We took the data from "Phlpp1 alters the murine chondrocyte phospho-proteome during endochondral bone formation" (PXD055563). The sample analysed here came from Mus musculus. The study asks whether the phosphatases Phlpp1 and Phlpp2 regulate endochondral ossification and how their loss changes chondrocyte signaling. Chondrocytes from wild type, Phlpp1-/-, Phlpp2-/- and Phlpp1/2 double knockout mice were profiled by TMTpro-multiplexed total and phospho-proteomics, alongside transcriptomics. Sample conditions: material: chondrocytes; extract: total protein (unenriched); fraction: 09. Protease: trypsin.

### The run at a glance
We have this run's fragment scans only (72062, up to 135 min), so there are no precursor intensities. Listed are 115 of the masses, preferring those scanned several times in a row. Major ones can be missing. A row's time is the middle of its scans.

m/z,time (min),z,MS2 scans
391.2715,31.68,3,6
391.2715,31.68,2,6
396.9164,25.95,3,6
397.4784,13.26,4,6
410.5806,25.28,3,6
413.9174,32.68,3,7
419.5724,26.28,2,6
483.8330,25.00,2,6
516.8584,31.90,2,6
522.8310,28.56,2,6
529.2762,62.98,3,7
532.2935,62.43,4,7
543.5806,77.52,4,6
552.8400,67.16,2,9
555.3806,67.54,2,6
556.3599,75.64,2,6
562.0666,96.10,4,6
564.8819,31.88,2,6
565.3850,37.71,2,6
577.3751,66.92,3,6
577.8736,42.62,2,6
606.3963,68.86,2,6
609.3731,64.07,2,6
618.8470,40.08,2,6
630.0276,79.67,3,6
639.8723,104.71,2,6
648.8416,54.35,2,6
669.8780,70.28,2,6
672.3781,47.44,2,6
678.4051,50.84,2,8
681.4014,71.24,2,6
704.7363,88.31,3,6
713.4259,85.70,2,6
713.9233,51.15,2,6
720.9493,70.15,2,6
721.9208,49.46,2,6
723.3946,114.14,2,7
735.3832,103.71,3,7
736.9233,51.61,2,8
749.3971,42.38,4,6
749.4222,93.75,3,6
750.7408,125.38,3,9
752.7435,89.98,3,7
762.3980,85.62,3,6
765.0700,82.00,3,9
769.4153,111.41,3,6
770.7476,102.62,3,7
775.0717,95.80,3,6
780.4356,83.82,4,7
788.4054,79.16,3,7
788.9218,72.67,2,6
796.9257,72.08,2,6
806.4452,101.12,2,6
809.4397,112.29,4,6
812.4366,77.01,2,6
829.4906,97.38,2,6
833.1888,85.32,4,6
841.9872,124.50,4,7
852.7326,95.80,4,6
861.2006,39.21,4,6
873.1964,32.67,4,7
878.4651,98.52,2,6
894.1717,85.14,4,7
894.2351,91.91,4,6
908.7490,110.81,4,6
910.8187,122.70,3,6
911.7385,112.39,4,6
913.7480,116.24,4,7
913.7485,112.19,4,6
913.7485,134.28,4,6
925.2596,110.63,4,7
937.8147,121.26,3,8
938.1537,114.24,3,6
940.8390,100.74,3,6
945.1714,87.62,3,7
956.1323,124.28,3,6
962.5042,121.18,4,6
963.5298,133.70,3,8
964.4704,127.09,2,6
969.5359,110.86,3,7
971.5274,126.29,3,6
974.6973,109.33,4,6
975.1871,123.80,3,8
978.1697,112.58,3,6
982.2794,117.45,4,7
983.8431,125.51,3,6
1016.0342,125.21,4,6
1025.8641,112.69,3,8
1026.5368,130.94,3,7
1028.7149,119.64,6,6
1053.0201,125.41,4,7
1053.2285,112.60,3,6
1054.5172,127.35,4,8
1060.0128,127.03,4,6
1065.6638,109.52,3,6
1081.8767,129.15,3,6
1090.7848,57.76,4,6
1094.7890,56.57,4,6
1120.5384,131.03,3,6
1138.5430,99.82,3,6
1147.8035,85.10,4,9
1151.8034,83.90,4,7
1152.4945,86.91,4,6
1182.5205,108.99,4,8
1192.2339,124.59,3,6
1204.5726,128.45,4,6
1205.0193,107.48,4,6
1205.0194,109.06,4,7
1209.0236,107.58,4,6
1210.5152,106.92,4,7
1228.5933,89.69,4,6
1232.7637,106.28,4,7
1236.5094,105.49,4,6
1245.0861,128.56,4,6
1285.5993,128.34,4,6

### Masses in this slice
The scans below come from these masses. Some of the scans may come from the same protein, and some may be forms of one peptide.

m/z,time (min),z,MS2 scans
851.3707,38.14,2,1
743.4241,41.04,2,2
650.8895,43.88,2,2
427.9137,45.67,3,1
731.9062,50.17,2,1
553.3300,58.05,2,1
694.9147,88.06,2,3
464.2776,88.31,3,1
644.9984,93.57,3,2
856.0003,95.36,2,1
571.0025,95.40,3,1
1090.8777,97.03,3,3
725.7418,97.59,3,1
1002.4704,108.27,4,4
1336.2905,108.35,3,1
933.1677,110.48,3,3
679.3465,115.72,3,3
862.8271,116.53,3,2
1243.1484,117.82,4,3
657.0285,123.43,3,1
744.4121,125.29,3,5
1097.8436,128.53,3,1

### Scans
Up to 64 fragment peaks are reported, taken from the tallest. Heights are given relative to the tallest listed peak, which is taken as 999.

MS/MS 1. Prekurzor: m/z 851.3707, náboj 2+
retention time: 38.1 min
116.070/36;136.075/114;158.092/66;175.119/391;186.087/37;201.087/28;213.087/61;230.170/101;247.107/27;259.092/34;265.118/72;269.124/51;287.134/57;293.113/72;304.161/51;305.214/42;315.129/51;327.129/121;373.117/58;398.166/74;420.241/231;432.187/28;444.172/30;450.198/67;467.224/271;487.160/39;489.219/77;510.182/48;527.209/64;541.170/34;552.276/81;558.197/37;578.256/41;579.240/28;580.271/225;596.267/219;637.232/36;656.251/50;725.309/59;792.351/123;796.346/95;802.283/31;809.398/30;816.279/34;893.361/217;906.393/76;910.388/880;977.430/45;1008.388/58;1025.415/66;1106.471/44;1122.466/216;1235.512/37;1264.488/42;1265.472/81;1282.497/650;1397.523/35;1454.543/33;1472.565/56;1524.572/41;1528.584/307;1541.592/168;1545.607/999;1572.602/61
Candidate peptides: {"(tmtpro)-DC(cam)PDNAEEYER": "very high"}
From: Cytoplasmic FMR1-interacting protein 1 (Cyfip1, Q7TMB8)
Peak annotations:
| m/z | ion |
|---|---|
| 136.08 | imm(Y) |
| 158.09 | y1-NH3 |
| 175.12 | y1 |
| 186.09 | internal-NA |
| 201.09 | internal-AE |
| 213.09 | internal-PD |
| 259.09 | internal-EE |
| 265.12 | internal-EY-CO |
| 287.13 | y2-NH3 |
| 293.11 | internal-EY |
| 304.16 | y2 |
| 305.21 | intact tag |
| 315.13 | internal-NAE |
| 327.13 | internal-PDN |
| 373.12 | internal-C(cam)PD |
| 398.17 | internal-PDNA |
| 420.24 | b1 |
| 444.17 | internal-NAEE |
| 450.20 | y3-NH3 |
| 467.22 | y3 |
| 487.16 | internal-C(cam)PDN |
| 527.21 | internal-PDNAE |
| 552.28 | a2 |
| 578.26 | y4-H2O |
| 579.24 | y4-NH3 |
| 580.27 | b2 |
| 596.27 | y4 |
| 656.25 | internal-PDNAEE |
| 725.31 | y5 |
| 792.35 | b4 |
| 796.35 | y6 |
| 893.36 | y7-NH3 |
| 906.39 | b5 |
| 910.39 | y7 |
| 977.43 | b6 |
| 1008.39 | y8-NH3 |
| 1025.42 | y8 |
| 1106.47 | b7 |
| 1122.47 | y9 |
| 1235.51 | b8 |
| 1264.49 | y10-H2O |
| 1265.47 | y10-NH3 |
| 1282.50 | y10 |

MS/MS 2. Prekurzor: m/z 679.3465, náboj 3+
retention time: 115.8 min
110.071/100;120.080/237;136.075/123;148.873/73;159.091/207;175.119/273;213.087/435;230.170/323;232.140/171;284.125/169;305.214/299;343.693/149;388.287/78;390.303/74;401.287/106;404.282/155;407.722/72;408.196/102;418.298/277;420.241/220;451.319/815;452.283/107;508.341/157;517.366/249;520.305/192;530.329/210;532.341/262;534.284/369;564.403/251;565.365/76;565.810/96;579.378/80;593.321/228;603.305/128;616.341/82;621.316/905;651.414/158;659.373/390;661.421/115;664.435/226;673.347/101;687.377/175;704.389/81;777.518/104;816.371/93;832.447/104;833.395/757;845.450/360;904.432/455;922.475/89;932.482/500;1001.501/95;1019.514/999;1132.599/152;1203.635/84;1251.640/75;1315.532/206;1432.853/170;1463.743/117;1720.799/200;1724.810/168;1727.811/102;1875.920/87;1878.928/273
Candidate peptides: {"(tmtpro)-DNSPDALSSWEELLR": "very high"}
From: Pre-B-cell leukemia transcription factor-interacting protein 1 (Pbxip1, Q3TVI8)
Peak annotations:
| m/z | ion |
|---|---|
| 159.09 | imm(W) |
| 175.12 | y1 |
| 213.09 | internal-PD |
| 284.13 | internal-PDA |
| 305.21 | intact tag |
| 401.29 | y3 |
| 420.24 | b1 |
| 530.33 | y4 |
| 534.28 | b2 |
| 593.32 | a3 |
| 603.31 | b3-H2O |
| 621.32 | b3 |
| 659.37 | y5 |
| 673.35 | prec-H2O³⁺ |
| 816.37 | b5-NH3 |
| 833.40 | b5 |
| 845.45 | y6 |
| 904.43 | b6 |
| 932.48 | y7 |
| 1001.50 | y8-H2O |
| 1019.51 | y8 |
| 1132.60 | y9 |
| 1203.64 | y10 |

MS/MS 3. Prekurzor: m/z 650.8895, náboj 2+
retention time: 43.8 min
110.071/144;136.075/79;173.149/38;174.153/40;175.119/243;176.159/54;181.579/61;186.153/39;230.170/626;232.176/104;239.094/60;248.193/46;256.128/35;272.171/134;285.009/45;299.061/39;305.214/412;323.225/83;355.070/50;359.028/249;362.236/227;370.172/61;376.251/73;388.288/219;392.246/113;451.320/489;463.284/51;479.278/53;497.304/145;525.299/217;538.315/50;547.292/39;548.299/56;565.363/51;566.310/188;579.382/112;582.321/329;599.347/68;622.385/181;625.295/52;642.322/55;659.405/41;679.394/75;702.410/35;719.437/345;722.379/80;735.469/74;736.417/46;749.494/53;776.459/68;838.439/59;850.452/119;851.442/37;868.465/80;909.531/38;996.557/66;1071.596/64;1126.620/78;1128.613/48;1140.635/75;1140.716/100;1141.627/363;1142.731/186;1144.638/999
Candidate peptides: {"(tmtpro)-SSSLGNK(tmtpro)": "very high"}
From: Serine/threonine-protein kinase WNK1 (Wnk1, P83741)
Peak annotations:
| m/z | ion |
|---|---|
| 305.21 | intact tag |
| 392.25 | b1 |
| 451.32 | y1 |
| 479.28 | b2 |
| 538.32 | a3 |
| 548.30 | b3-H2O |
| 565.36 | y2 |
| 566.31 | b3 |
| 622.39 | y3 |
| 679.39 | b4 |
| 735.47 | y4 |
| 736.42 | b5 |
| 850.45 | b6 |
| 909.53 | y6 |

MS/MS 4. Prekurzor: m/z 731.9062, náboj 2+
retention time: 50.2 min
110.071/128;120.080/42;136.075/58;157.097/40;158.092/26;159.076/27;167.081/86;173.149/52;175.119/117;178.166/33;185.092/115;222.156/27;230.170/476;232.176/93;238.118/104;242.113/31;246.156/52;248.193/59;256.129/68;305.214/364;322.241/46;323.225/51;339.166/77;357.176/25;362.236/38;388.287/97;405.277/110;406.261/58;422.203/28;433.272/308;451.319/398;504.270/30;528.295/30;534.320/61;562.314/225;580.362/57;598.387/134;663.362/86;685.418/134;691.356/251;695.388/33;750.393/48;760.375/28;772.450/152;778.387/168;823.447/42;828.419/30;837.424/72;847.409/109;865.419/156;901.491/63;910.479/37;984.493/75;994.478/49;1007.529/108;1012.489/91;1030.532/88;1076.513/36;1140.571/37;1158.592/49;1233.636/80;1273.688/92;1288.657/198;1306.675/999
Candidate peptides: {"(tmtpro)-QEESSFK(tmtpro)": "very high"}
From: Serine/threonine-protein kinase WNK1 (Wnk1, P83741)
Peak annotations:
| m/z | ion |
|---|---|
| 120.08 | imm(F) |
| 305.21 | intact tag |
| 405.28 | a1 |
| 433.27 | b1 |
| 451.32 | y1 |
| 534.32 | a2 |
| 562.31 | b2 |
| 598.39 | y2 |
| 663.36 | a3 |
| 685.42 | y3 |
| 691.36 | b3 |
| 750.39 | a4 |
| 760.38 | b4-H2O |
| 772.45 | y4 |
| 778.39 | b4 |
| 837.42 | a5 |
| 847.41 | b5-H2O |
| 865.42 | b5 |
| 901.49 | y5 |
| 984.49 | a6 |
| 994.48 | b6-H2O |
| 1012.49 | b6 |
| 1030.53 | y6 |

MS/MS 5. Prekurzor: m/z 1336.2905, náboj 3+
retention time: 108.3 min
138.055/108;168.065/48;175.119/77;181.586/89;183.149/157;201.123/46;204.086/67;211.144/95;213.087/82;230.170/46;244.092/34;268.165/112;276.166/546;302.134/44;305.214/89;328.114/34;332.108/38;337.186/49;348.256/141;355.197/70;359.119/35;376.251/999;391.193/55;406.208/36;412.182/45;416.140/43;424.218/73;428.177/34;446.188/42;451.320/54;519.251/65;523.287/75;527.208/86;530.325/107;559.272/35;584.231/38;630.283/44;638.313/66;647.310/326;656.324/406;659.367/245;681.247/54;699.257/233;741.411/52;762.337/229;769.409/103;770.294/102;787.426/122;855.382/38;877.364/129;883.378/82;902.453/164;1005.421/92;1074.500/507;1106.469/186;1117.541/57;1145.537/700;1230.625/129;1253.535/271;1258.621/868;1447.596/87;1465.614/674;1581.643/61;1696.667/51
Candidate peptides: {"(tmtpro)-APGEQDGDALPLGSSVDILATDDPDFTQDDQQDTR": "very high"}
From: DNA replication licensing factor MCM3 (Mcm3, P25206)
Peak annotations:
| m/z | ion |
|---|---|
| 175.12 | y1 |
| 183.15 | internal-LP-CO |
| 211.14 | internal-LP |
| 213.09 | internal-DP |
| 244.09 | internal-QD |
| 268.17 | internal-PLG |
| 276.17 | y2 |
| 302.13 | internal-SVD |
| 305.21 | intact tag |
| 328.11 | internal-DDP |
| 332.11 | internal-TDD |
| 348.26 | a1 |
| 355.20 | internal-PLGS |
| 359.12 | internal-QDD |
| 376.25 | b1 |
| 391.19 | y3 |
| 412.18 | internal-PGEQ |
| 416.14 | internal-QDGD |
| 519.25 | y4 |
| 527.21 | internal-PGEQD |
| 530.33 | b3 |
| 584.23 | internal-PGEQDG |
| 630.28 | y5-NH3 |
| 647.31 | y5 |
| 659.37 | b4 |
| 762.34 | y6 |
| 769.41 | b5-H2O |
| 787.43 | b5 |
| 877.36 | y7 |
| 902.45 | b6 |
| 1005.42 | y8 |
| 1074.50 | b8 |
| 1106.47 | y9 |
| 1117.54 | a9 |
| 1145.54 | b9 |
| 1230.63 | a10 |
| 1253.54 | y10 |
| 1258.62 | b10 |
| 1447.60 | y12-H2O |
| 1465.61 | y12 |

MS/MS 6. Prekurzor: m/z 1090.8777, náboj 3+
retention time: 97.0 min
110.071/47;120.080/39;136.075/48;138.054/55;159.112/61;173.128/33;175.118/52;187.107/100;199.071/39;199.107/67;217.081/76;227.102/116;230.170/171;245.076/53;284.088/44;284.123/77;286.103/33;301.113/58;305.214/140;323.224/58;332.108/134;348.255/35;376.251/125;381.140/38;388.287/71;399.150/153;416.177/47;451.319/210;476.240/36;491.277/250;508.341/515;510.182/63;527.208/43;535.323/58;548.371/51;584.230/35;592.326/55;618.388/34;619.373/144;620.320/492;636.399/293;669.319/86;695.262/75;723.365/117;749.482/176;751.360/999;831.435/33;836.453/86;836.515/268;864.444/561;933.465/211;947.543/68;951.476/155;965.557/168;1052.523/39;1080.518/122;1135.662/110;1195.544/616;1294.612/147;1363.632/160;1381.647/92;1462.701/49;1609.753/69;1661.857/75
Candidate peptides: {"(tmtpro)-ADEMLSEDVSVEPEGDQGLESLQGK(tmtpro)": "very high"}
From: Serine/threonine-protein kinase WNK1 (Wnk1, P83741)
Peak annotations:
| m/z | ion |
|---|---|
| 159.11 | internal-VS-CO |
| 187.11 | internal-VS |
| 199.07 | internal-SE-H2O |
| 199.11 | internal-EP-CO |
| 217.08 | internal-SE |
| 227.10 | internal-EP |
| 245.08 | internal-DE |
| 284.12 | internal-PEG |
| 301.11 | internal-GDQ |
| 305.21 | intact tag |
| 332.11 | internal-SED |
| 348.26 | a1 |
| 376.25 | b1 |
| 399.15 | internal-PEGD |
| 451.32 | y1 |
| 491.28 | b2 |
| 508.34 | y2 |
| 527.21 | internal-PEGDQ |
| 584.23 | internal-PEGDQG |
| 592.33 | a3 |
| 618.39 | y3-H2O |
| 619.37 | y3-NH3 |
| 620.32 | b3 |
| 636.40 | y3 |
| 723.37 | a4 |
| 749.48 | y4 |
| 751.36 | b4 |
| 831.44 | y13²⁺ |
| 836.45 | a5 |
| 836.52 | y5 |
| 864.44 | b5 |
| 933.47 | b6-H2O |
| 947.54 | y6-H2O |
| 951.48 | b6 |
| 965.56 | y6 |
| 1052.52 | a7 |
| 1080.52 | b7 |
| 1135.66 | y8 |
| 1195.54 | b8 |
| 1294.61 | b9 |
| 1363.63 | b10-H2O |
| 1381.65 | b10 |
| 1462.70 | b11-H2O |
| 1609.75 | b12 |
| 1661.86 | y13 |

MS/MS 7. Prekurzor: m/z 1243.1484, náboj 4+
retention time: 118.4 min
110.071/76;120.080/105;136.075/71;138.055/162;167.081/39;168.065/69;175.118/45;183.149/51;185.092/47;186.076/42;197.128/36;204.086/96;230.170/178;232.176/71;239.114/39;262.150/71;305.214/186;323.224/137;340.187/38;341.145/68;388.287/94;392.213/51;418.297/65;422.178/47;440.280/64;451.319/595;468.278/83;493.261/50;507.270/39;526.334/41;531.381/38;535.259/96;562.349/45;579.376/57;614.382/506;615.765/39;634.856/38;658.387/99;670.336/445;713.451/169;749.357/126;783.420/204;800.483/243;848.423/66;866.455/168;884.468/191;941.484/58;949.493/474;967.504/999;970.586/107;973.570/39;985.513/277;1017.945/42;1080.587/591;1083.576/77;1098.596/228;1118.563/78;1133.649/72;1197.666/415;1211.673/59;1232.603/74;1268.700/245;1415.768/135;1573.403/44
Candidate peptides: {"(tmtpro)-YSDLTTLVAFPSSSVYPTK(tmtpro)DEENNPLETEYGLSVYK(tmtpro)": "high"}
From: DNA replication licensing factor MCM3 (Mcm3, P25206)
Peak annotations:
| m/z | ion |
|---|---|
| 120.08 | imm(F) |
| 136.08 | imm(Y) |
| 167.08 | internal-PS-H2O |
| 185.09 | internal-PS |
| 305.21 | intact tag |
| 340.19 | internal-PLE |
| 440.28 | a1 |
| 451.32 | y1 |
| 468.28 | b1 |
| 614.38 | y2 |
| 670.34 | b3 |
| 713.45 | y3 |
| 783.42 | b4 |
| 800.48 | y4 |
| 866.46 | b5-H2O |
| 884.47 | b5 |
| 967.50 | b6-H2O |
| 970.59 | y6 |
| 985.51 | b6 |
| 1080.59 | b7-H2O |
| 1098.60 | b7 |
| 1133.65 | y7 |
| 1197.67 | b8 |
| 1268.70 | b9 |
| 1415.77 | b10 |

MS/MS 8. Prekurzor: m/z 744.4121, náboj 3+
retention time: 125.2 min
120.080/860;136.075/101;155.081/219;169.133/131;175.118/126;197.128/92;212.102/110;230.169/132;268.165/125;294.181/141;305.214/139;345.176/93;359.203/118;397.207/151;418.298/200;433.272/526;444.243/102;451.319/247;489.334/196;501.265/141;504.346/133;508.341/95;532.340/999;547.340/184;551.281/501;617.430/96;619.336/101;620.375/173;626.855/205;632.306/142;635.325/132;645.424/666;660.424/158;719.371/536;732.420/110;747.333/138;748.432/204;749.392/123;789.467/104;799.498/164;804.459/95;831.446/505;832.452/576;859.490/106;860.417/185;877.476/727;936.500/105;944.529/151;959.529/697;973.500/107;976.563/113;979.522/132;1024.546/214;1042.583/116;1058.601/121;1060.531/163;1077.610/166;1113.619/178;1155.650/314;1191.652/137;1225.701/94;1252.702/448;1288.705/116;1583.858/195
Candidate peptides: {"(tmtpro)-MDPALFPPVPLFSGVPSR": "very high"}
From: Mannosyl-oligosaccharide glucosidase (Mogs, Q80UM7)
Peak annotations:
| m/z | ion |
|---|---|
| 120.08 | imm(F) |
| 175.12 | y1 |
| 294.18 | internal-PPV |
| 305.21 | intact tag |
| 359.20 | y3 |
| 397.21 | internal-DPAL |
| 551.28 | b2 |
| 626.86 | y12²⁺ |
| 719.37 | b4 |
| 749.39 | y7 |
| 804.46 | a5 |
| 832.45 | b5 |
| 959.53 | y9 |
| 979.52 | b6 |
| 1058.60 | y10 |
| 1155.65 | y11 |
| 1252.70 | y12 |

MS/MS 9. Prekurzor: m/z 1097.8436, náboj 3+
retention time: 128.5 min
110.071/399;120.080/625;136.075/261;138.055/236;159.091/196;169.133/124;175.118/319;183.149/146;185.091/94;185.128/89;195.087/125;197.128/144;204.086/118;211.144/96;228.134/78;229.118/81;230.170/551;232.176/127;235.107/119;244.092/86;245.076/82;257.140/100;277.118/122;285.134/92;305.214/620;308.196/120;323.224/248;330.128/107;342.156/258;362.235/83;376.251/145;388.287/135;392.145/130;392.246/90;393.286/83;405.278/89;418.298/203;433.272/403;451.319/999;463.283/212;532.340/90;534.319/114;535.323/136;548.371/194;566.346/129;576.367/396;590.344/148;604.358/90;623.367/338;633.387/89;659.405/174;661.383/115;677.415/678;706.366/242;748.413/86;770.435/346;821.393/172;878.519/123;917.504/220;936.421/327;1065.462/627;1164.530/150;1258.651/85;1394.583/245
Candidate peptides: {"(tmtpro)-QTGDDDEVDDFEDFVFGHFFGDK(tmtpro) via the M+2 peak": "very high"}
From: Pre-B-cell leukemia transcription factor-interacting protein 1 (Pbxip1, Q3TVI8)
Peak annotations:
| m/z | ion |
|---|---|
| 110.07 | imm(H) |
| 120.08 | imm(F) |
| 195.09 | internal-GH |
| 229.12 | internal-EV |
| 245.08 | internal-DE |
| 257.14 | internal-HF-CO |
| 277.12 | internal-FE |
| 285.13 | internal-HF |
| 305.21 | intact tag |
| 330.13 | internal-VDD |
| 342.16 | internal-FGH |
| 392.15 | internal-DFE |
| 405.28 | a1 |
| 433.27 | b1 |
| 451.32 | y1 |
| 534.32 | b2 |
| 535.32 | b2 isotope |
| 566.35 | y2 |
| 623.37 | y3 |
| 706.37 | b4 |
| 770.44 | y4 |
| 821.39 | b5 |
| 917.50 | y5 |
| 936.42 | b6 |
| 1065.46 | b7 |
| 1164.53 | b8 |
| 1258.65 | y8 |
| 1394.58 | b10 |

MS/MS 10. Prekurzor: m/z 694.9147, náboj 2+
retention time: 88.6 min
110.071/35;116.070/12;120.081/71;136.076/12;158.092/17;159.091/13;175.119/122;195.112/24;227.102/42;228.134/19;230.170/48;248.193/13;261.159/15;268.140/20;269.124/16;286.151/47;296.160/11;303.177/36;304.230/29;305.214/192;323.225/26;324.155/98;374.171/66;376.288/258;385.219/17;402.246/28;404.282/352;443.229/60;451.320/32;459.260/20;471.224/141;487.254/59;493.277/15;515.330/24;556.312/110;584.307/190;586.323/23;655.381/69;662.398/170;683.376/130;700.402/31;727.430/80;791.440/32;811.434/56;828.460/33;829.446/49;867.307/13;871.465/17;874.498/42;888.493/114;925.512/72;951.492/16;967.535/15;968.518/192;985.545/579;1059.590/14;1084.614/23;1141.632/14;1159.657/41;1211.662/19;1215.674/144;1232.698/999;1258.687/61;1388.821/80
Candidate peptides: {"(tmtpro)-VPPEFLVQR": "very high"}
From: Mannosyl-oligosaccharide glucosidase (Mogs, Q80UM7)
Peak annotations:
| m/z | ion |
|---|---|
| 120.08 | imm(F) |
| 158.09 | y1-NH3 |
| 175.12 | y1 |
| 195.11 | internal-PP |
| 227.10 | internal-PE |
| 228.13 | internal-VQ |
| 261.16 | internal-FL |
| 286.15 | y2-NH3 |
| 303.18 | y2 |
| 305.21 | intact tag |
| 324.16 | internal-PPE |
| 374.17 | internal-PEF |
| 376.29 | a1 |
| 385.22 | y3-NH3 |
| 402.25 | y3 |
| 404.28 | b1 |
| 471.22 | internal-PPEF |
| 487.25 | internal-PEFL |
| 493.28 | y8²⁺ |
| 515.33 | y4 |
| 584.31 | internal-PPEFL |
| 586.32 | internal-PEFLV |
| 662.40 | y5 |
| 683.38 | internal-PPEFLV |
| 727.43 | b4 |
| 791.44 | y6 |
| 871.47 | y7-NH3 |
| 874.50 | b5 |
| 888.49 | y7 |
| 967.54 | y8-H2O |
| 968.52 | y8-NH3 |
| 985.55 | y8 |
| 1388.82 | prec |

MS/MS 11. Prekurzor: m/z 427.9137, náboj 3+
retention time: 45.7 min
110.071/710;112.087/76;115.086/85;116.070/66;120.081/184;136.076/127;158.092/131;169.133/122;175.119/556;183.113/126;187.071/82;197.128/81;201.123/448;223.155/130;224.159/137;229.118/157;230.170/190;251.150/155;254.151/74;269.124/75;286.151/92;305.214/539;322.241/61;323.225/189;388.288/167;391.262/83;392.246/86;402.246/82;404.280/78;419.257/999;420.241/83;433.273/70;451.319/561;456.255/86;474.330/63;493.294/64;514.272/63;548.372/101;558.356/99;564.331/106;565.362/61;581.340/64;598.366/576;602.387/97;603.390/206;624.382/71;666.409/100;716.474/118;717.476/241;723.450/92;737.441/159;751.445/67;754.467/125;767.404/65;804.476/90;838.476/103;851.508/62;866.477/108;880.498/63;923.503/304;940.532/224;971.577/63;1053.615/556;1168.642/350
Candidate peptides: {"IDLGERPVVQR": "very high"}
From: TBC1 domain family member 15 (Tbc1d15, Q9CXF4)
Peak annotations:
| m/z | ion |
|---|---|
| 112.09 | imm(R-NH3) |
| 158.09 | y1-NH3 |
| 175.12 | y1 |
| 201.12 | a2 |
| 229.12 | b2 |
| 286.15 | y2-NH3 |
| 402.25 | y3 |
| 456.26 | internal-LGER |
| 581.34 | y5-NH3 |
| 598.37 | y5 |
| 737.44 | y6-NH3 |
| 754.47 | y6 |
| 866.48 | y7-NH3 |
| 923.50 | y8-NH3 |
| 940.53 | y8 |
| 1053.62 | y9 |
| 1168.64 | y10 |

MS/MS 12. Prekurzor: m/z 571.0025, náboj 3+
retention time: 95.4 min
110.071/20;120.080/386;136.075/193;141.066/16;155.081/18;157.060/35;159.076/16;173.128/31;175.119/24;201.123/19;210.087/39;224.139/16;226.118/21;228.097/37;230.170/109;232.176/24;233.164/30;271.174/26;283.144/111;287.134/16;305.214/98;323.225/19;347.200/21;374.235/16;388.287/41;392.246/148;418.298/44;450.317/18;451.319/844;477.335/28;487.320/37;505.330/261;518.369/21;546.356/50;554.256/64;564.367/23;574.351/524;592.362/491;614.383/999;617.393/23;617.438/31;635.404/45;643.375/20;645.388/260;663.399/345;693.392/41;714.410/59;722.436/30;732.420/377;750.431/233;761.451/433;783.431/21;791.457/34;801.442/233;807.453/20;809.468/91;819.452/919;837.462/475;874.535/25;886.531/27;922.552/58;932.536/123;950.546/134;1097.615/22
Candidate peptides: {"(tmtpro)-SLSASSLFYK(tmtpro)": "very high"}
From: Mannosyl-oligosaccharide glucosidase (Mogs, Q80UM7)
Peak annotations:
| m/z | ion |
|---|---|
| 120.08 | imm(F) |
| 136.08 | imm(Y) |
| 141.07 | internal-SA-H2O |
| 159.08 | internal-SA |
| 173.13 | internal-LS-CO |
| 201.12 | internal-LS |
| 305.21 | intact tag |
| 392.25 | b1 |
| 451.32 | y1 |
| 477.34 | a2 |
| 487.32 | b2-H2O |
| 505.33 | b2 |
| 564.37 | a3 |
| 574.35 | b3-H2O |
| 592.36 | b3 |
| 614.38 | y2 |
| 635.40 | a4 |
| 645.39 | b4-H2O |
| 663.40 | b4 |
| 722.44 | a5 |
| 732.42 | b5-H2O |
| 750.43 | b5 |
| 761.45 | y3 |
| 809.47 | a6 |
| 819.45 | b6-H2O |
| 837.46 | b6 |
| 874.54 | y4 |
| 922.55 | a7 |
| 932.54 | b7-H2O |
| 950.55 | b7 |
| 1097.62 | b8 |

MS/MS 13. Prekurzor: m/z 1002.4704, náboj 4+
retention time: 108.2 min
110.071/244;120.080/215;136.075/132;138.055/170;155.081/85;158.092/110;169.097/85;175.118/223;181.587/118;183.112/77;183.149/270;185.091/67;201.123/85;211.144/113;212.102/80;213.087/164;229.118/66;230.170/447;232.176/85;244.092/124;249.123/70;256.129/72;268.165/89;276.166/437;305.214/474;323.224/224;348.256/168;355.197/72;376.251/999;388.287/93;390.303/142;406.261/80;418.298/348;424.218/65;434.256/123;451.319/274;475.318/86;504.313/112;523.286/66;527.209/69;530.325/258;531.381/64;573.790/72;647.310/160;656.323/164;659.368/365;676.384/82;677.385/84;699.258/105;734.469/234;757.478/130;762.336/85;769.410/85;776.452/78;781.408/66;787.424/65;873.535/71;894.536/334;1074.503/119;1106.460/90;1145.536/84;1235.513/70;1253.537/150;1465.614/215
Same neutral mass as scan 5, at another charge and at about the same time. Shared peaks include that scan's b9, y1, y2, y5, y6, y9, y10 and y12.
Candidate peptides: {"(tmtpro)-APGEQDGDALPLGSSVDILATDDPDFTQDDQQDTR": "high"}
From: DNA replication licensing factor MCM3 (Mcm3, P25206)
Peak annotations:
| m/z | ion |
|---|---|
| 120.08 | imm(F) |
| 158.09 | y1-NH3 |
| 175.12 | y1 |
| 244.09 | internal-GDA |
| 268.17 | internal-PLG |
| 276.17 | y2 |
| 305.21 | intact tag |
| 348.26 | a1 |
| 355.20 | internal-PLGS |
| 376.25 | b1 |
| 527.21 | internal-PGEQD |
| 530.33 | b3 |
| 647.31 | y5 |
| 659.37 | b4 |
| 762.34 | y6 |
| 769.41 | b5-H2O |
| 787.42 | b5 |
| 1074.50 | b8 |
| 1106.46 | y9 |
| 1145.54 | b9 |
| 1253.54 | y10 |
| 1465.61 | y12 |

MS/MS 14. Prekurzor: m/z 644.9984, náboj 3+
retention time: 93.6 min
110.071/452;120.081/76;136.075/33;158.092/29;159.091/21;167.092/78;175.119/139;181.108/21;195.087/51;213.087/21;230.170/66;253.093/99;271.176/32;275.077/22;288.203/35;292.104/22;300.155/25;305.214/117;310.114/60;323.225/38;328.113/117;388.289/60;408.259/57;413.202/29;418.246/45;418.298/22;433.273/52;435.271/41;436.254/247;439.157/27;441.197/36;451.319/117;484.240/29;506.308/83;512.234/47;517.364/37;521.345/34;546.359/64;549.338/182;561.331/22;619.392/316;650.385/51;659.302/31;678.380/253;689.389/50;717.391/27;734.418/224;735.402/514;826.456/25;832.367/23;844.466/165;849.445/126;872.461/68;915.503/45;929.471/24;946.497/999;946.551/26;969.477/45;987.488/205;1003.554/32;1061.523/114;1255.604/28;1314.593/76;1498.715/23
Candidate peptides: {"(tmtpro)-MLEGHDPDDLAFLR": "very high"}
From: Mannosyl-oligosaccharide glucosidase (Mogs, Q80UM7)
Peak annotations:
| m/z | ion |
|---|---|
| 110.07 | imm(H) |
| 120.08 | imm(F) |
| 158.09 | y1-NH3 |
| 167.09 | internal-GH-CO |
| 175.12 | y1 |
| 195.09 | internal-GH |
| 213.09 | internal-DP |
| 253.09 | internal-HD |
| 271.18 | y2-NH3 |
| 288.20 | y2 |
| 300.16 | internal-LEG |
| 305.21 | intact tag |
| 310.11 | internal-GHD |
| 328.11 | internal-DPD |
| 408.26 | a1 |
| 418.25 | y3-NH3 |
| 435.27 | y3 |
| 436.25 | b1 |
| 439.16 | internal-EGHD |
| 441.20 | internal-PDDL |
| 506.31 | y4 |
| 512.23 | internal-PDDLA |
| 521.35 | a2 |
| 549.34 | b2 |
| 619.39 | y5 |
| 650.39 | a3 |
| 659.30 | internal-PDDLAF |
| 678.38 | b3 |
| 717.39 | b4-H2O |
| 734.42 | y6 |
| 735.40 | b4 |
| 844.47 | a5 |
| 849.45 | y7 |
| 872.46 | b5 |
| 929.47 | y8-NH3 |
| 946.50 | y8 |
| 969.48 | b6-H2O |
| 987.49 | b6 |
| 1061.52 | y9 |
| 1255.60 | y11 |
| 1314.59 | b9 |
| 1498.72 | b11 |

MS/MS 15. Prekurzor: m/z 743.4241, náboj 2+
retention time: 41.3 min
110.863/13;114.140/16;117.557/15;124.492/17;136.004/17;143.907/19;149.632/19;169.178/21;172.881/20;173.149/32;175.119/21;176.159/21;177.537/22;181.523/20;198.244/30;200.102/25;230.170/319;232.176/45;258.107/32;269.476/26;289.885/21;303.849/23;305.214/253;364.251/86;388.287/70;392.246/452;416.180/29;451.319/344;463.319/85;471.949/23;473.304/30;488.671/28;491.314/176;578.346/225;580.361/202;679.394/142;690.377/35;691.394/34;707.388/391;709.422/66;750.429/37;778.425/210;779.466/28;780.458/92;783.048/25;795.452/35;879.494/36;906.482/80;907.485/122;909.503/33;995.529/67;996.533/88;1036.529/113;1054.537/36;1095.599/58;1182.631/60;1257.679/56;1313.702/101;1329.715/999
Candidate peptides: {"(tmtpro)-SVSEAQEK(tmtpro)": "very high"}
From: TBC1 domain family member 15 (Tbc1d15, Q9CXF4)
Peak annotations:
| m/z | ion |
|---|---|
| 200.10 | internal-AQ |
| 258.11 | internal-QE |
| 305.21 | intact tag |
| 364.25 | a1 |
| 392.25 | b1 |
| 416.18 | internal-SEAQ |
| 451.32 | y1 |
| 463.32 | a2 |
| 473.30 | b2-H2O |
| 491.31 | b2 |
| 578.35 | b3 |
| 580.36 | y2 |
| 679.39 | a4 |
| 691.39 | y3-NH3 |
| 707.39 | b4 |
| 750.43 | a5 |
| 778.43 | b5 |
| 906.48 | b6 |
| 995.53 | y6 |

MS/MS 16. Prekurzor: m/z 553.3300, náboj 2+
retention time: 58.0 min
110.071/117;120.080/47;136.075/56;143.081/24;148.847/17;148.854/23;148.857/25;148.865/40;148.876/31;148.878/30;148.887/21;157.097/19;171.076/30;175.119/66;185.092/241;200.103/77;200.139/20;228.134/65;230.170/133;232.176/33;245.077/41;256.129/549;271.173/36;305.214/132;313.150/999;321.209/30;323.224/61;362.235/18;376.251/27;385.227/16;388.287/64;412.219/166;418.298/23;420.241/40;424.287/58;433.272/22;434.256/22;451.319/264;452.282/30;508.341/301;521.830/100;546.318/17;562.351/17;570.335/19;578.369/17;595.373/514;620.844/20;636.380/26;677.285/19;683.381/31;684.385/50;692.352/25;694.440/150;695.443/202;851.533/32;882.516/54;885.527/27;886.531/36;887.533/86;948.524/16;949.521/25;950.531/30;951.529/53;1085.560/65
Candidate peptides: {"(ac)-AAAGVVSGK(tmtpro)": "very high"}
From: TBC1 domain family member 15 (Tbc1d15, Q9CXF4)
Peak annotations:
| m/z | ion |
|---|---|
| 143.08 | internal-AA |
| 157.10 | a2 |
| 185.09 | b2 |
| 200.10 | internal-AAG |
| 228.13 | a3 |
| 256.13 | b3 |
| 305.21 | intact tag |
| 313.15 | b4 |
| 412.22 | b5 |
| 451.32 | y1 |
| 452.28 | y7-H2O²⁺ |
| 508.34 | y2 |
| 595.37 | y3 |
| 694.44 | y4 |

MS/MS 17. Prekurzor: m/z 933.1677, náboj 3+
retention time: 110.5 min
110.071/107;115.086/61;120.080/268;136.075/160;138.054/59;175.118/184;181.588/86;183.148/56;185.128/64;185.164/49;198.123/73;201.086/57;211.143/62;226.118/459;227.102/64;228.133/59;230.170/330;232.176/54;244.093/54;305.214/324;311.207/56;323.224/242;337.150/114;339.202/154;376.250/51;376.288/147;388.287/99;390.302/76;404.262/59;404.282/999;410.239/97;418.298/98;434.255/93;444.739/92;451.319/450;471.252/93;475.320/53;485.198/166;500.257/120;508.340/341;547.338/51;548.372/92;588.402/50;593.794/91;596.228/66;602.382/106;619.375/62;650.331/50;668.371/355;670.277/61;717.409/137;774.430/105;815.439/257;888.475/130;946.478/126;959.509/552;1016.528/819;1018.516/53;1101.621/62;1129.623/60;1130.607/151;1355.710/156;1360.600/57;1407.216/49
Candidate peptides: unknown

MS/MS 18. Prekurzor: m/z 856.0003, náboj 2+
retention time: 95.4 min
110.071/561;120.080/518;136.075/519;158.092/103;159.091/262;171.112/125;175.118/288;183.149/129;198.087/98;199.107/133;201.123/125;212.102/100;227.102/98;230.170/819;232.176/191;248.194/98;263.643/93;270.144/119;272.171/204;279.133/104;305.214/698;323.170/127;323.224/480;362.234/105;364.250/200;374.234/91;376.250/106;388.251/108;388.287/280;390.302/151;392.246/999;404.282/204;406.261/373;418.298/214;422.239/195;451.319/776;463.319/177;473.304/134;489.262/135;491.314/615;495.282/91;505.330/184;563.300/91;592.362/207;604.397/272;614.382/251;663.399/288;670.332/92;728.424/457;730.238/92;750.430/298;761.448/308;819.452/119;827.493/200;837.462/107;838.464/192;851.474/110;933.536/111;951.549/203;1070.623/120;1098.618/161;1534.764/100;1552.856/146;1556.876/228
Same neutral mass as scan 12, at another charge and at about the same time. The peaks in common include scan 12's b2, b3, b4, b5, b6, y1, y2 and y3.
Candidate peptides: {"(tmtpro)-SLSASSLFYK(tmtpro)": "very high"}
From: Mannosyl-oligosaccharide glucosidase (Mogs, Q80UM7)
Peak annotations:
| m/z | ion |
|---|---|
| 120.08 | imm(F) |
| 136.08 | imm(Y) |
| 305.21 | intact tag |
| 364.25 | a1 |
| 392.25 | b1 |
| 451.32 | y1 |
| 505.33 | b2 |
| 592.36 | b3 |
| 614.38 | y2 |
| 663.40 | b4 |
| 750.43 | b5 |
| 761.45 | y3 |
| 819.45 | b6-H2O |
| 837.46 | b6 |

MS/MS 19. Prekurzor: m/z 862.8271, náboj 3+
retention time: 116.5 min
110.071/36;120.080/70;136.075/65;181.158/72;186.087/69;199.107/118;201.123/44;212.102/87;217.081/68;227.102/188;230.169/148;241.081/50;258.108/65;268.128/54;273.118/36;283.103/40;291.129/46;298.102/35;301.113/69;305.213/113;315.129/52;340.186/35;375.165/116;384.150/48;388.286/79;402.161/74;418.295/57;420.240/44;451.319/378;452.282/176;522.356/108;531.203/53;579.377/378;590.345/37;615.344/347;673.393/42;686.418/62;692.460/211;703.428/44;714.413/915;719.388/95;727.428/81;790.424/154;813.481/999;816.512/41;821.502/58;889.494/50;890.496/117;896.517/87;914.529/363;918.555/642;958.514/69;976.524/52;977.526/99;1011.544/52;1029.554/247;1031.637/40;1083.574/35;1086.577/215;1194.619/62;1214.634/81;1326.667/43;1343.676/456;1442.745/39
Candidate peptides: {"(tmtpro)-FYVVTDGQEVLLPEIGAK(tmtpro)": "very high"}
From: Mannosyl-oligosaccharide glucosidase (Mogs, Q80UM7)
Peak annotations:
| m/z | ion |
|---|---|
| 120.08 | imm(F) |
| 136.08 | imm(Y) |
| 186.09 | internal-GQ |
| 199.11 | internal-PE-CO |
| 201.12 | internal-VT |
| 217.08 | internal-TD |
| 227.10 | internal-PE |
| 258.11 | internal-QE |
| 301.11 | internal-DGQ |
| 305.21 | intact tag |
| 315.13 | internal-GQE |
| 340.19 | internal-LPE |
| 402.16 | internal-TDGQ |
| 451.32 | y1 |
| 452.28 | b1 |
| 522.36 | y2 |
| 579.38 | y3 |
| 615.34 | b2 |
| 686.42 | a3 |
| 692.46 | y4 |
| 714.41 | b3 |
| 813.48 | b4 |
| 821.50 | y5 |
| 896.52 | b5-H2O |
| 914.53 | b5 |
| 918.56 | y6 |
| 1011.54 | b6-H2O |
| 1029.55 | b6 |
| 1031.64 | y7 |
| 1086.58 | b7 |
| 1214.63 | b8 |
| 1343.68 | b9 |
| 1442.75 | b10 |

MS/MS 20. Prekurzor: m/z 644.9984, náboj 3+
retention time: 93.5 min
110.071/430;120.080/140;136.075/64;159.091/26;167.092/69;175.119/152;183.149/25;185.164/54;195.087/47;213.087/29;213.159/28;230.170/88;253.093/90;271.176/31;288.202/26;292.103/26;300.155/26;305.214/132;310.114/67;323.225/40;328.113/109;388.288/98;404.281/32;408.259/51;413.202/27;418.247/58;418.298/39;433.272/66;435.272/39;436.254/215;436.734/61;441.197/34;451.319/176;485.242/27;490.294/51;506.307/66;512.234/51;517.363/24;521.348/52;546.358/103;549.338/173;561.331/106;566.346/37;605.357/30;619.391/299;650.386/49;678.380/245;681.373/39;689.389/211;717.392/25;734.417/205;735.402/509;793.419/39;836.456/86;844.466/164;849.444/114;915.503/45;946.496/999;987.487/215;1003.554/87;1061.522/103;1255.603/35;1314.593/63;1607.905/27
The same precursor as scan 14 and at about the same time. Recurring here: scan 14's y3, y4, y5, y6, y7, y8, y9 and y11.
Candidate peptides: {"(tmtpro)-MLEGHDPDDLAFLR": "very high"}
From: Mannosyl-oligosaccharide glucosidase (Mogs, Q80UM7)
Peak annotations:
| m/z | ion |
|---|---|
| 110.07 | imm(H) |
| 120.08 | imm(F) |
| 167.09 | internal-GH-CO |
| 175.12 | y1 |
| 195.09 | internal-GH |
| 213.09 | internal-DP |
| 253.09 | internal-HD |
| 271.18 | y2-NH3 |
| 288.20 | y2 |
| 300.16 | internal-LEG |
| 305.21 | intact tag |
| 310.11 | internal-GHD |
| 328.11 | internal-DPD |
| 408.26 | a1 |
| 418.25 | y3-NH3 |
| 435.27 | y3 |
| 436.25 | b1 |
| 436.73 | b5²⁺ |
| 441.20 | internal-PDDL |
| 485.24 | b6-H2O²⁺ |
| 506.31 | y4 |
| 512.23 | internal-PDDLA |
| 521.35 | a2 |
| 549.34 | b2 |
| 619.39 | y5 |
| 650.39 | a3 |
| 678.38 | b3 |
| 717.39 | b4-H2O |
| 734.42 | y6 |
| 735.40 | b4 |
| 849.44 | y7 |
| 946.50 | y8 |
| 987.49 | b6 |
| 1061.52 | y9 |
| 1255.60 | y11 |
| 1314.59 | b9 |

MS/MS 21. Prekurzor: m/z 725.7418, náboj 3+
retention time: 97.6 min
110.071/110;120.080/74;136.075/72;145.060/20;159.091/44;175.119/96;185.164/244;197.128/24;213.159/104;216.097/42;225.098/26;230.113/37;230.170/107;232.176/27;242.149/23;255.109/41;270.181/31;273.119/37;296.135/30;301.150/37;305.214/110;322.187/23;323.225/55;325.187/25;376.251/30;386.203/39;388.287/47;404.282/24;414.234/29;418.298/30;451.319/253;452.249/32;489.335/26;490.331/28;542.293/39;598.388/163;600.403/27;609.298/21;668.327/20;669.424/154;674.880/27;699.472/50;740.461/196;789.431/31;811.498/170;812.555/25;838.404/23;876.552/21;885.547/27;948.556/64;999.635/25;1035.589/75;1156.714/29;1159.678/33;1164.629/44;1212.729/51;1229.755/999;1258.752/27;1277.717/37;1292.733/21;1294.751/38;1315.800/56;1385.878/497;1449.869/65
Candidate peptides: {"LVGSQLTQALESHAAAFK(tmtpro)": "very high"}
From: Mannosyl-oligosaccharide glucosidase (Mogs, Q80UM7)
Peak annotations:
| m/z | ion |
|---|---|
| 110.07 | imm(H) |
| 120.08 | imm(F) |
| 185.16 | a2 |
| 213.16 | b2 |
| 255.11 | internal-GSQ-H2O |
| 270.18 | b3 |
| 273.12 | internal-GSQ |
| 296.14 | internal-SHA |
| 301.15 | internal-TQA |
| 305.21 | intact tag |
| 386.20 | internal-GSQL |
| 414.23 | internal-LTQA |
| 451.32 | y1 |
| 598.39 | y2 |
| 669.42 | y3 |
| 674.88 | y10²⁺ |
| 740.46 | y4 |
| 811.50 | y5 |
| 948.56 | y6 |
| 1035.59 | y7 |
| 1164.63 | y8 |
| 1277.72 | y9 |

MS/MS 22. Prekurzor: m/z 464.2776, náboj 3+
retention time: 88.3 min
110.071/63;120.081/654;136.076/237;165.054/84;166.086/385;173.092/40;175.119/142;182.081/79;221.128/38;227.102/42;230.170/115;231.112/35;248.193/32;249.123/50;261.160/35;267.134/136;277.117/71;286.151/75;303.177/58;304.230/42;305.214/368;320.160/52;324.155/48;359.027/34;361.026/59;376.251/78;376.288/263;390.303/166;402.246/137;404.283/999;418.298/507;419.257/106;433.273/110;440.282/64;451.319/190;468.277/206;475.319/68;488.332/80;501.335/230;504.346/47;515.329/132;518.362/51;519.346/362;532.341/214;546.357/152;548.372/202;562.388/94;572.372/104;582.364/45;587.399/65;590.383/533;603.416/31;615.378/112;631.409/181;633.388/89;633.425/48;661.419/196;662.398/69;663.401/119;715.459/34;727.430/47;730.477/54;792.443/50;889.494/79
Candidate peptides: {"(tmtpro)-VPPEFLVQR via the M+2 peak": "high"}
From: Mannosyl-oligosaccharide glucosidase (Mogs, Q80UM7)
Peak annotations:
| m/z | ion |
|---|---|
| 120.08 | imm(F) |
| 175.12 | y1 |
| 286.15 | y2-NH3 |
| 303.18 | y2 |
| 305.21 | intact tag |
| 324.16 | internal-PPE |
| 376.29 | a1 |
| 402.25 | y3 |
| 404.28 | b1 |
| 501.34 | b2 |
| 515.33 | y4 |
| 662.40 | y5 |
| 663.40 | y5 isotope |
| 727.43 | b4 |

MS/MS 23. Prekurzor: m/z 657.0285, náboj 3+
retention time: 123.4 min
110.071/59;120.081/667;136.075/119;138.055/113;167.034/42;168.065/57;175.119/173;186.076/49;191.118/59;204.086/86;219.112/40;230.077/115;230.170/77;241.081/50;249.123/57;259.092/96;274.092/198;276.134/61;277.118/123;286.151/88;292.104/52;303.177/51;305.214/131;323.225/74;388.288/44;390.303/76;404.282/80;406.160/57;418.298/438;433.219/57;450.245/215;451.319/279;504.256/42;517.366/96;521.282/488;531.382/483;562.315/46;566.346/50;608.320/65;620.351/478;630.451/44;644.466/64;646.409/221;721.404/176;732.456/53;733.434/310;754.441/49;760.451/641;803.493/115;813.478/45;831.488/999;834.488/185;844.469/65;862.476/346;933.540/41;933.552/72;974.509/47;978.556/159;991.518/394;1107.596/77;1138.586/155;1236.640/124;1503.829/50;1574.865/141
Candidate peptides: {"(tmtpro)-LLN(deam)NAFEELVAFQR": "high"}
From: DNA replication licensing factor MCM3 (Mcm3, P25206)
Peak annotations:
| m/z | ion |
|---|---|
| 120.08 | imm(F) |
| 175.12 | y1 |
| 191.12 | internal-AF-CO |
| 219.11 | internal-AF |
| 230.08 | internal-N(deam)N |
| 241.08 | internal-EE-H2O |
| 249.12 | internal-FE-CO |
| 259.09 | internal-EE |
| 276.13 | internal-FQ |
| 277.12 | internal-FE |
| 286.15 | y2-NH3 |
| 303.18 | y2 |
| 305.21 | intact tag |
| 390.30 | a1 |
| 406.16 | internal-FEE |
| 418.30 | b1 |
| 433.22 | y3-NH3 |
| 450.25 | y3 |
| 504.26 | y4-NH3 |
| 521.28 | y4 |
| 531.38 | b2 |
| 620.35 | y5 |
| 646.41 | b3 |
| 732.46 | a4 |
| 733.43 | y6 |
| 760.45 | b4 |
| 803.49 | a5 |
| 813.48 | b5-H2O |
| 831.49 | b5 |
| 844.47 | y7-H2O |
| 862.48 | y7 |
| 978.56 | b6 |
| 991.52 | y8 |
| 1107.60 | b7 |
| 1138.59 | y9 |
| 1236.64 | b8 |

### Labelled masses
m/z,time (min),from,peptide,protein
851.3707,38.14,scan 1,(tmtpro)-DC(cam)PDNAEEYER,Cyfip1
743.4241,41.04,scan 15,(tmtpro)-SVSEAQEK(tmtpro),Tbc1d15
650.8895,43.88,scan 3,(tmtpro)-SSSLGNK(tmtpro),Wnk1
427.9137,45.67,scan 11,IDLGERPVVQR,Tbc1d15
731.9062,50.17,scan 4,(tmtpro)-QEESSFK(tmtpro),Wnk1
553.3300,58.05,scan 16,(ac)-AAAGVVSGK(tmtpro),Tbc1d15
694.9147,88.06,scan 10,(tmtpro)-VPPEFLVQR,Mogs
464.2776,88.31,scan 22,(tmtpro)-VPPEFLVQR via the M+2 peak,Mogs
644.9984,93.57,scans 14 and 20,(tmtpro)-MLEGHDPDDLAFLR,Mogs
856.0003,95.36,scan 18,(tmtpro)-SLSASSLFYK(tmtpro),Mogs
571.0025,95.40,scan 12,(tmtpro)-SLSASSLFYK(tmtpro),Mogs
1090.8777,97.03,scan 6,(tmtpro)-ADEMLSEDVSVEPEGDQGLESLQGK(tmtpro),Wnk1
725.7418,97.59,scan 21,LVGSQLTQALESHAAAFK(tmtpro),Mogs
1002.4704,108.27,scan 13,(tmtpro)-APGEQDGDALPLGSSVDILATDDPDFTQDDQQDTR,Mcm3
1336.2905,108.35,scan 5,(tmtpro)-APGEQDGDALPLGSSVDILATDDPDFTQDDQQDTR,Mcm3
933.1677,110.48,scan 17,unknown,-
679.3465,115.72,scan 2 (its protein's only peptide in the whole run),(tmtpro)-DNSPDALSSWEELLR,Pbxip1 (rests on one peptide)
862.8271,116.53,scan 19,(tmtpro)-FYVVTDGQEVLLPEIGAK(tmtpro),Mogs
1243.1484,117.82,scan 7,(tmtpro)-YSDLTTLVAFPSSSVYPTK(tmtpro)DEENNPLETEYGLSVYK(tmtpro),Mcm3
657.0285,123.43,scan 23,(tmtpro)-LLN(deam)NAFEELVAFQR,Mcm3
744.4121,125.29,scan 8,(tmtpro)-MDPALFPPVPLFSGVPSR,Mogs
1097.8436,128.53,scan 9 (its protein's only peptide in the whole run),(tmtpro)-QTGDDDEVDDFEDFVFGHFFGDK(tmtpro) via the M+2 peak,Pbxip1 (rests on one peptide)

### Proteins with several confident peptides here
- Scans 2 and 9: 2 peptides of Pre-B-cell leukemia transcription factor-interacting protein 1 (Pbxip1, Q3TVI8). These scans cover residues 561-575 and 670-692 of its 727 residues.
- Scans 3, 4 and 6: 3 peptides of Serine/threonine-protein kinase WNK1 (Wnk1, P83741). These scans cover residues 584-590, 1183-1207 and 2133-2139 of its 2377 residues.
- Scans 5, 7, 13 and 23: 3 peptides of DNA replication licensing factor MCM3 (Mcm3, P25206). These scans cover residues 65-78, 159-194 and 509-543 of its 812 residues.
- Scans 8, 10, 12, 14, 18, 19, 20, 21 and 22: 6 peptides of Mannosyl-oligosaccharide glucosidase (Mogs, Q80UM7). These scans cover residues 206-223, 349-366, 421-438, 495-503, 519-532 and 727-736 of its 834 residues.
- Scans 11, 15 and 16: 3 peptides of TBC1 domain family member 15 (Tbc1d15, Q9CXF4). These scans cover residues 2-10, 286-296 and 375-382 of its 671 residues.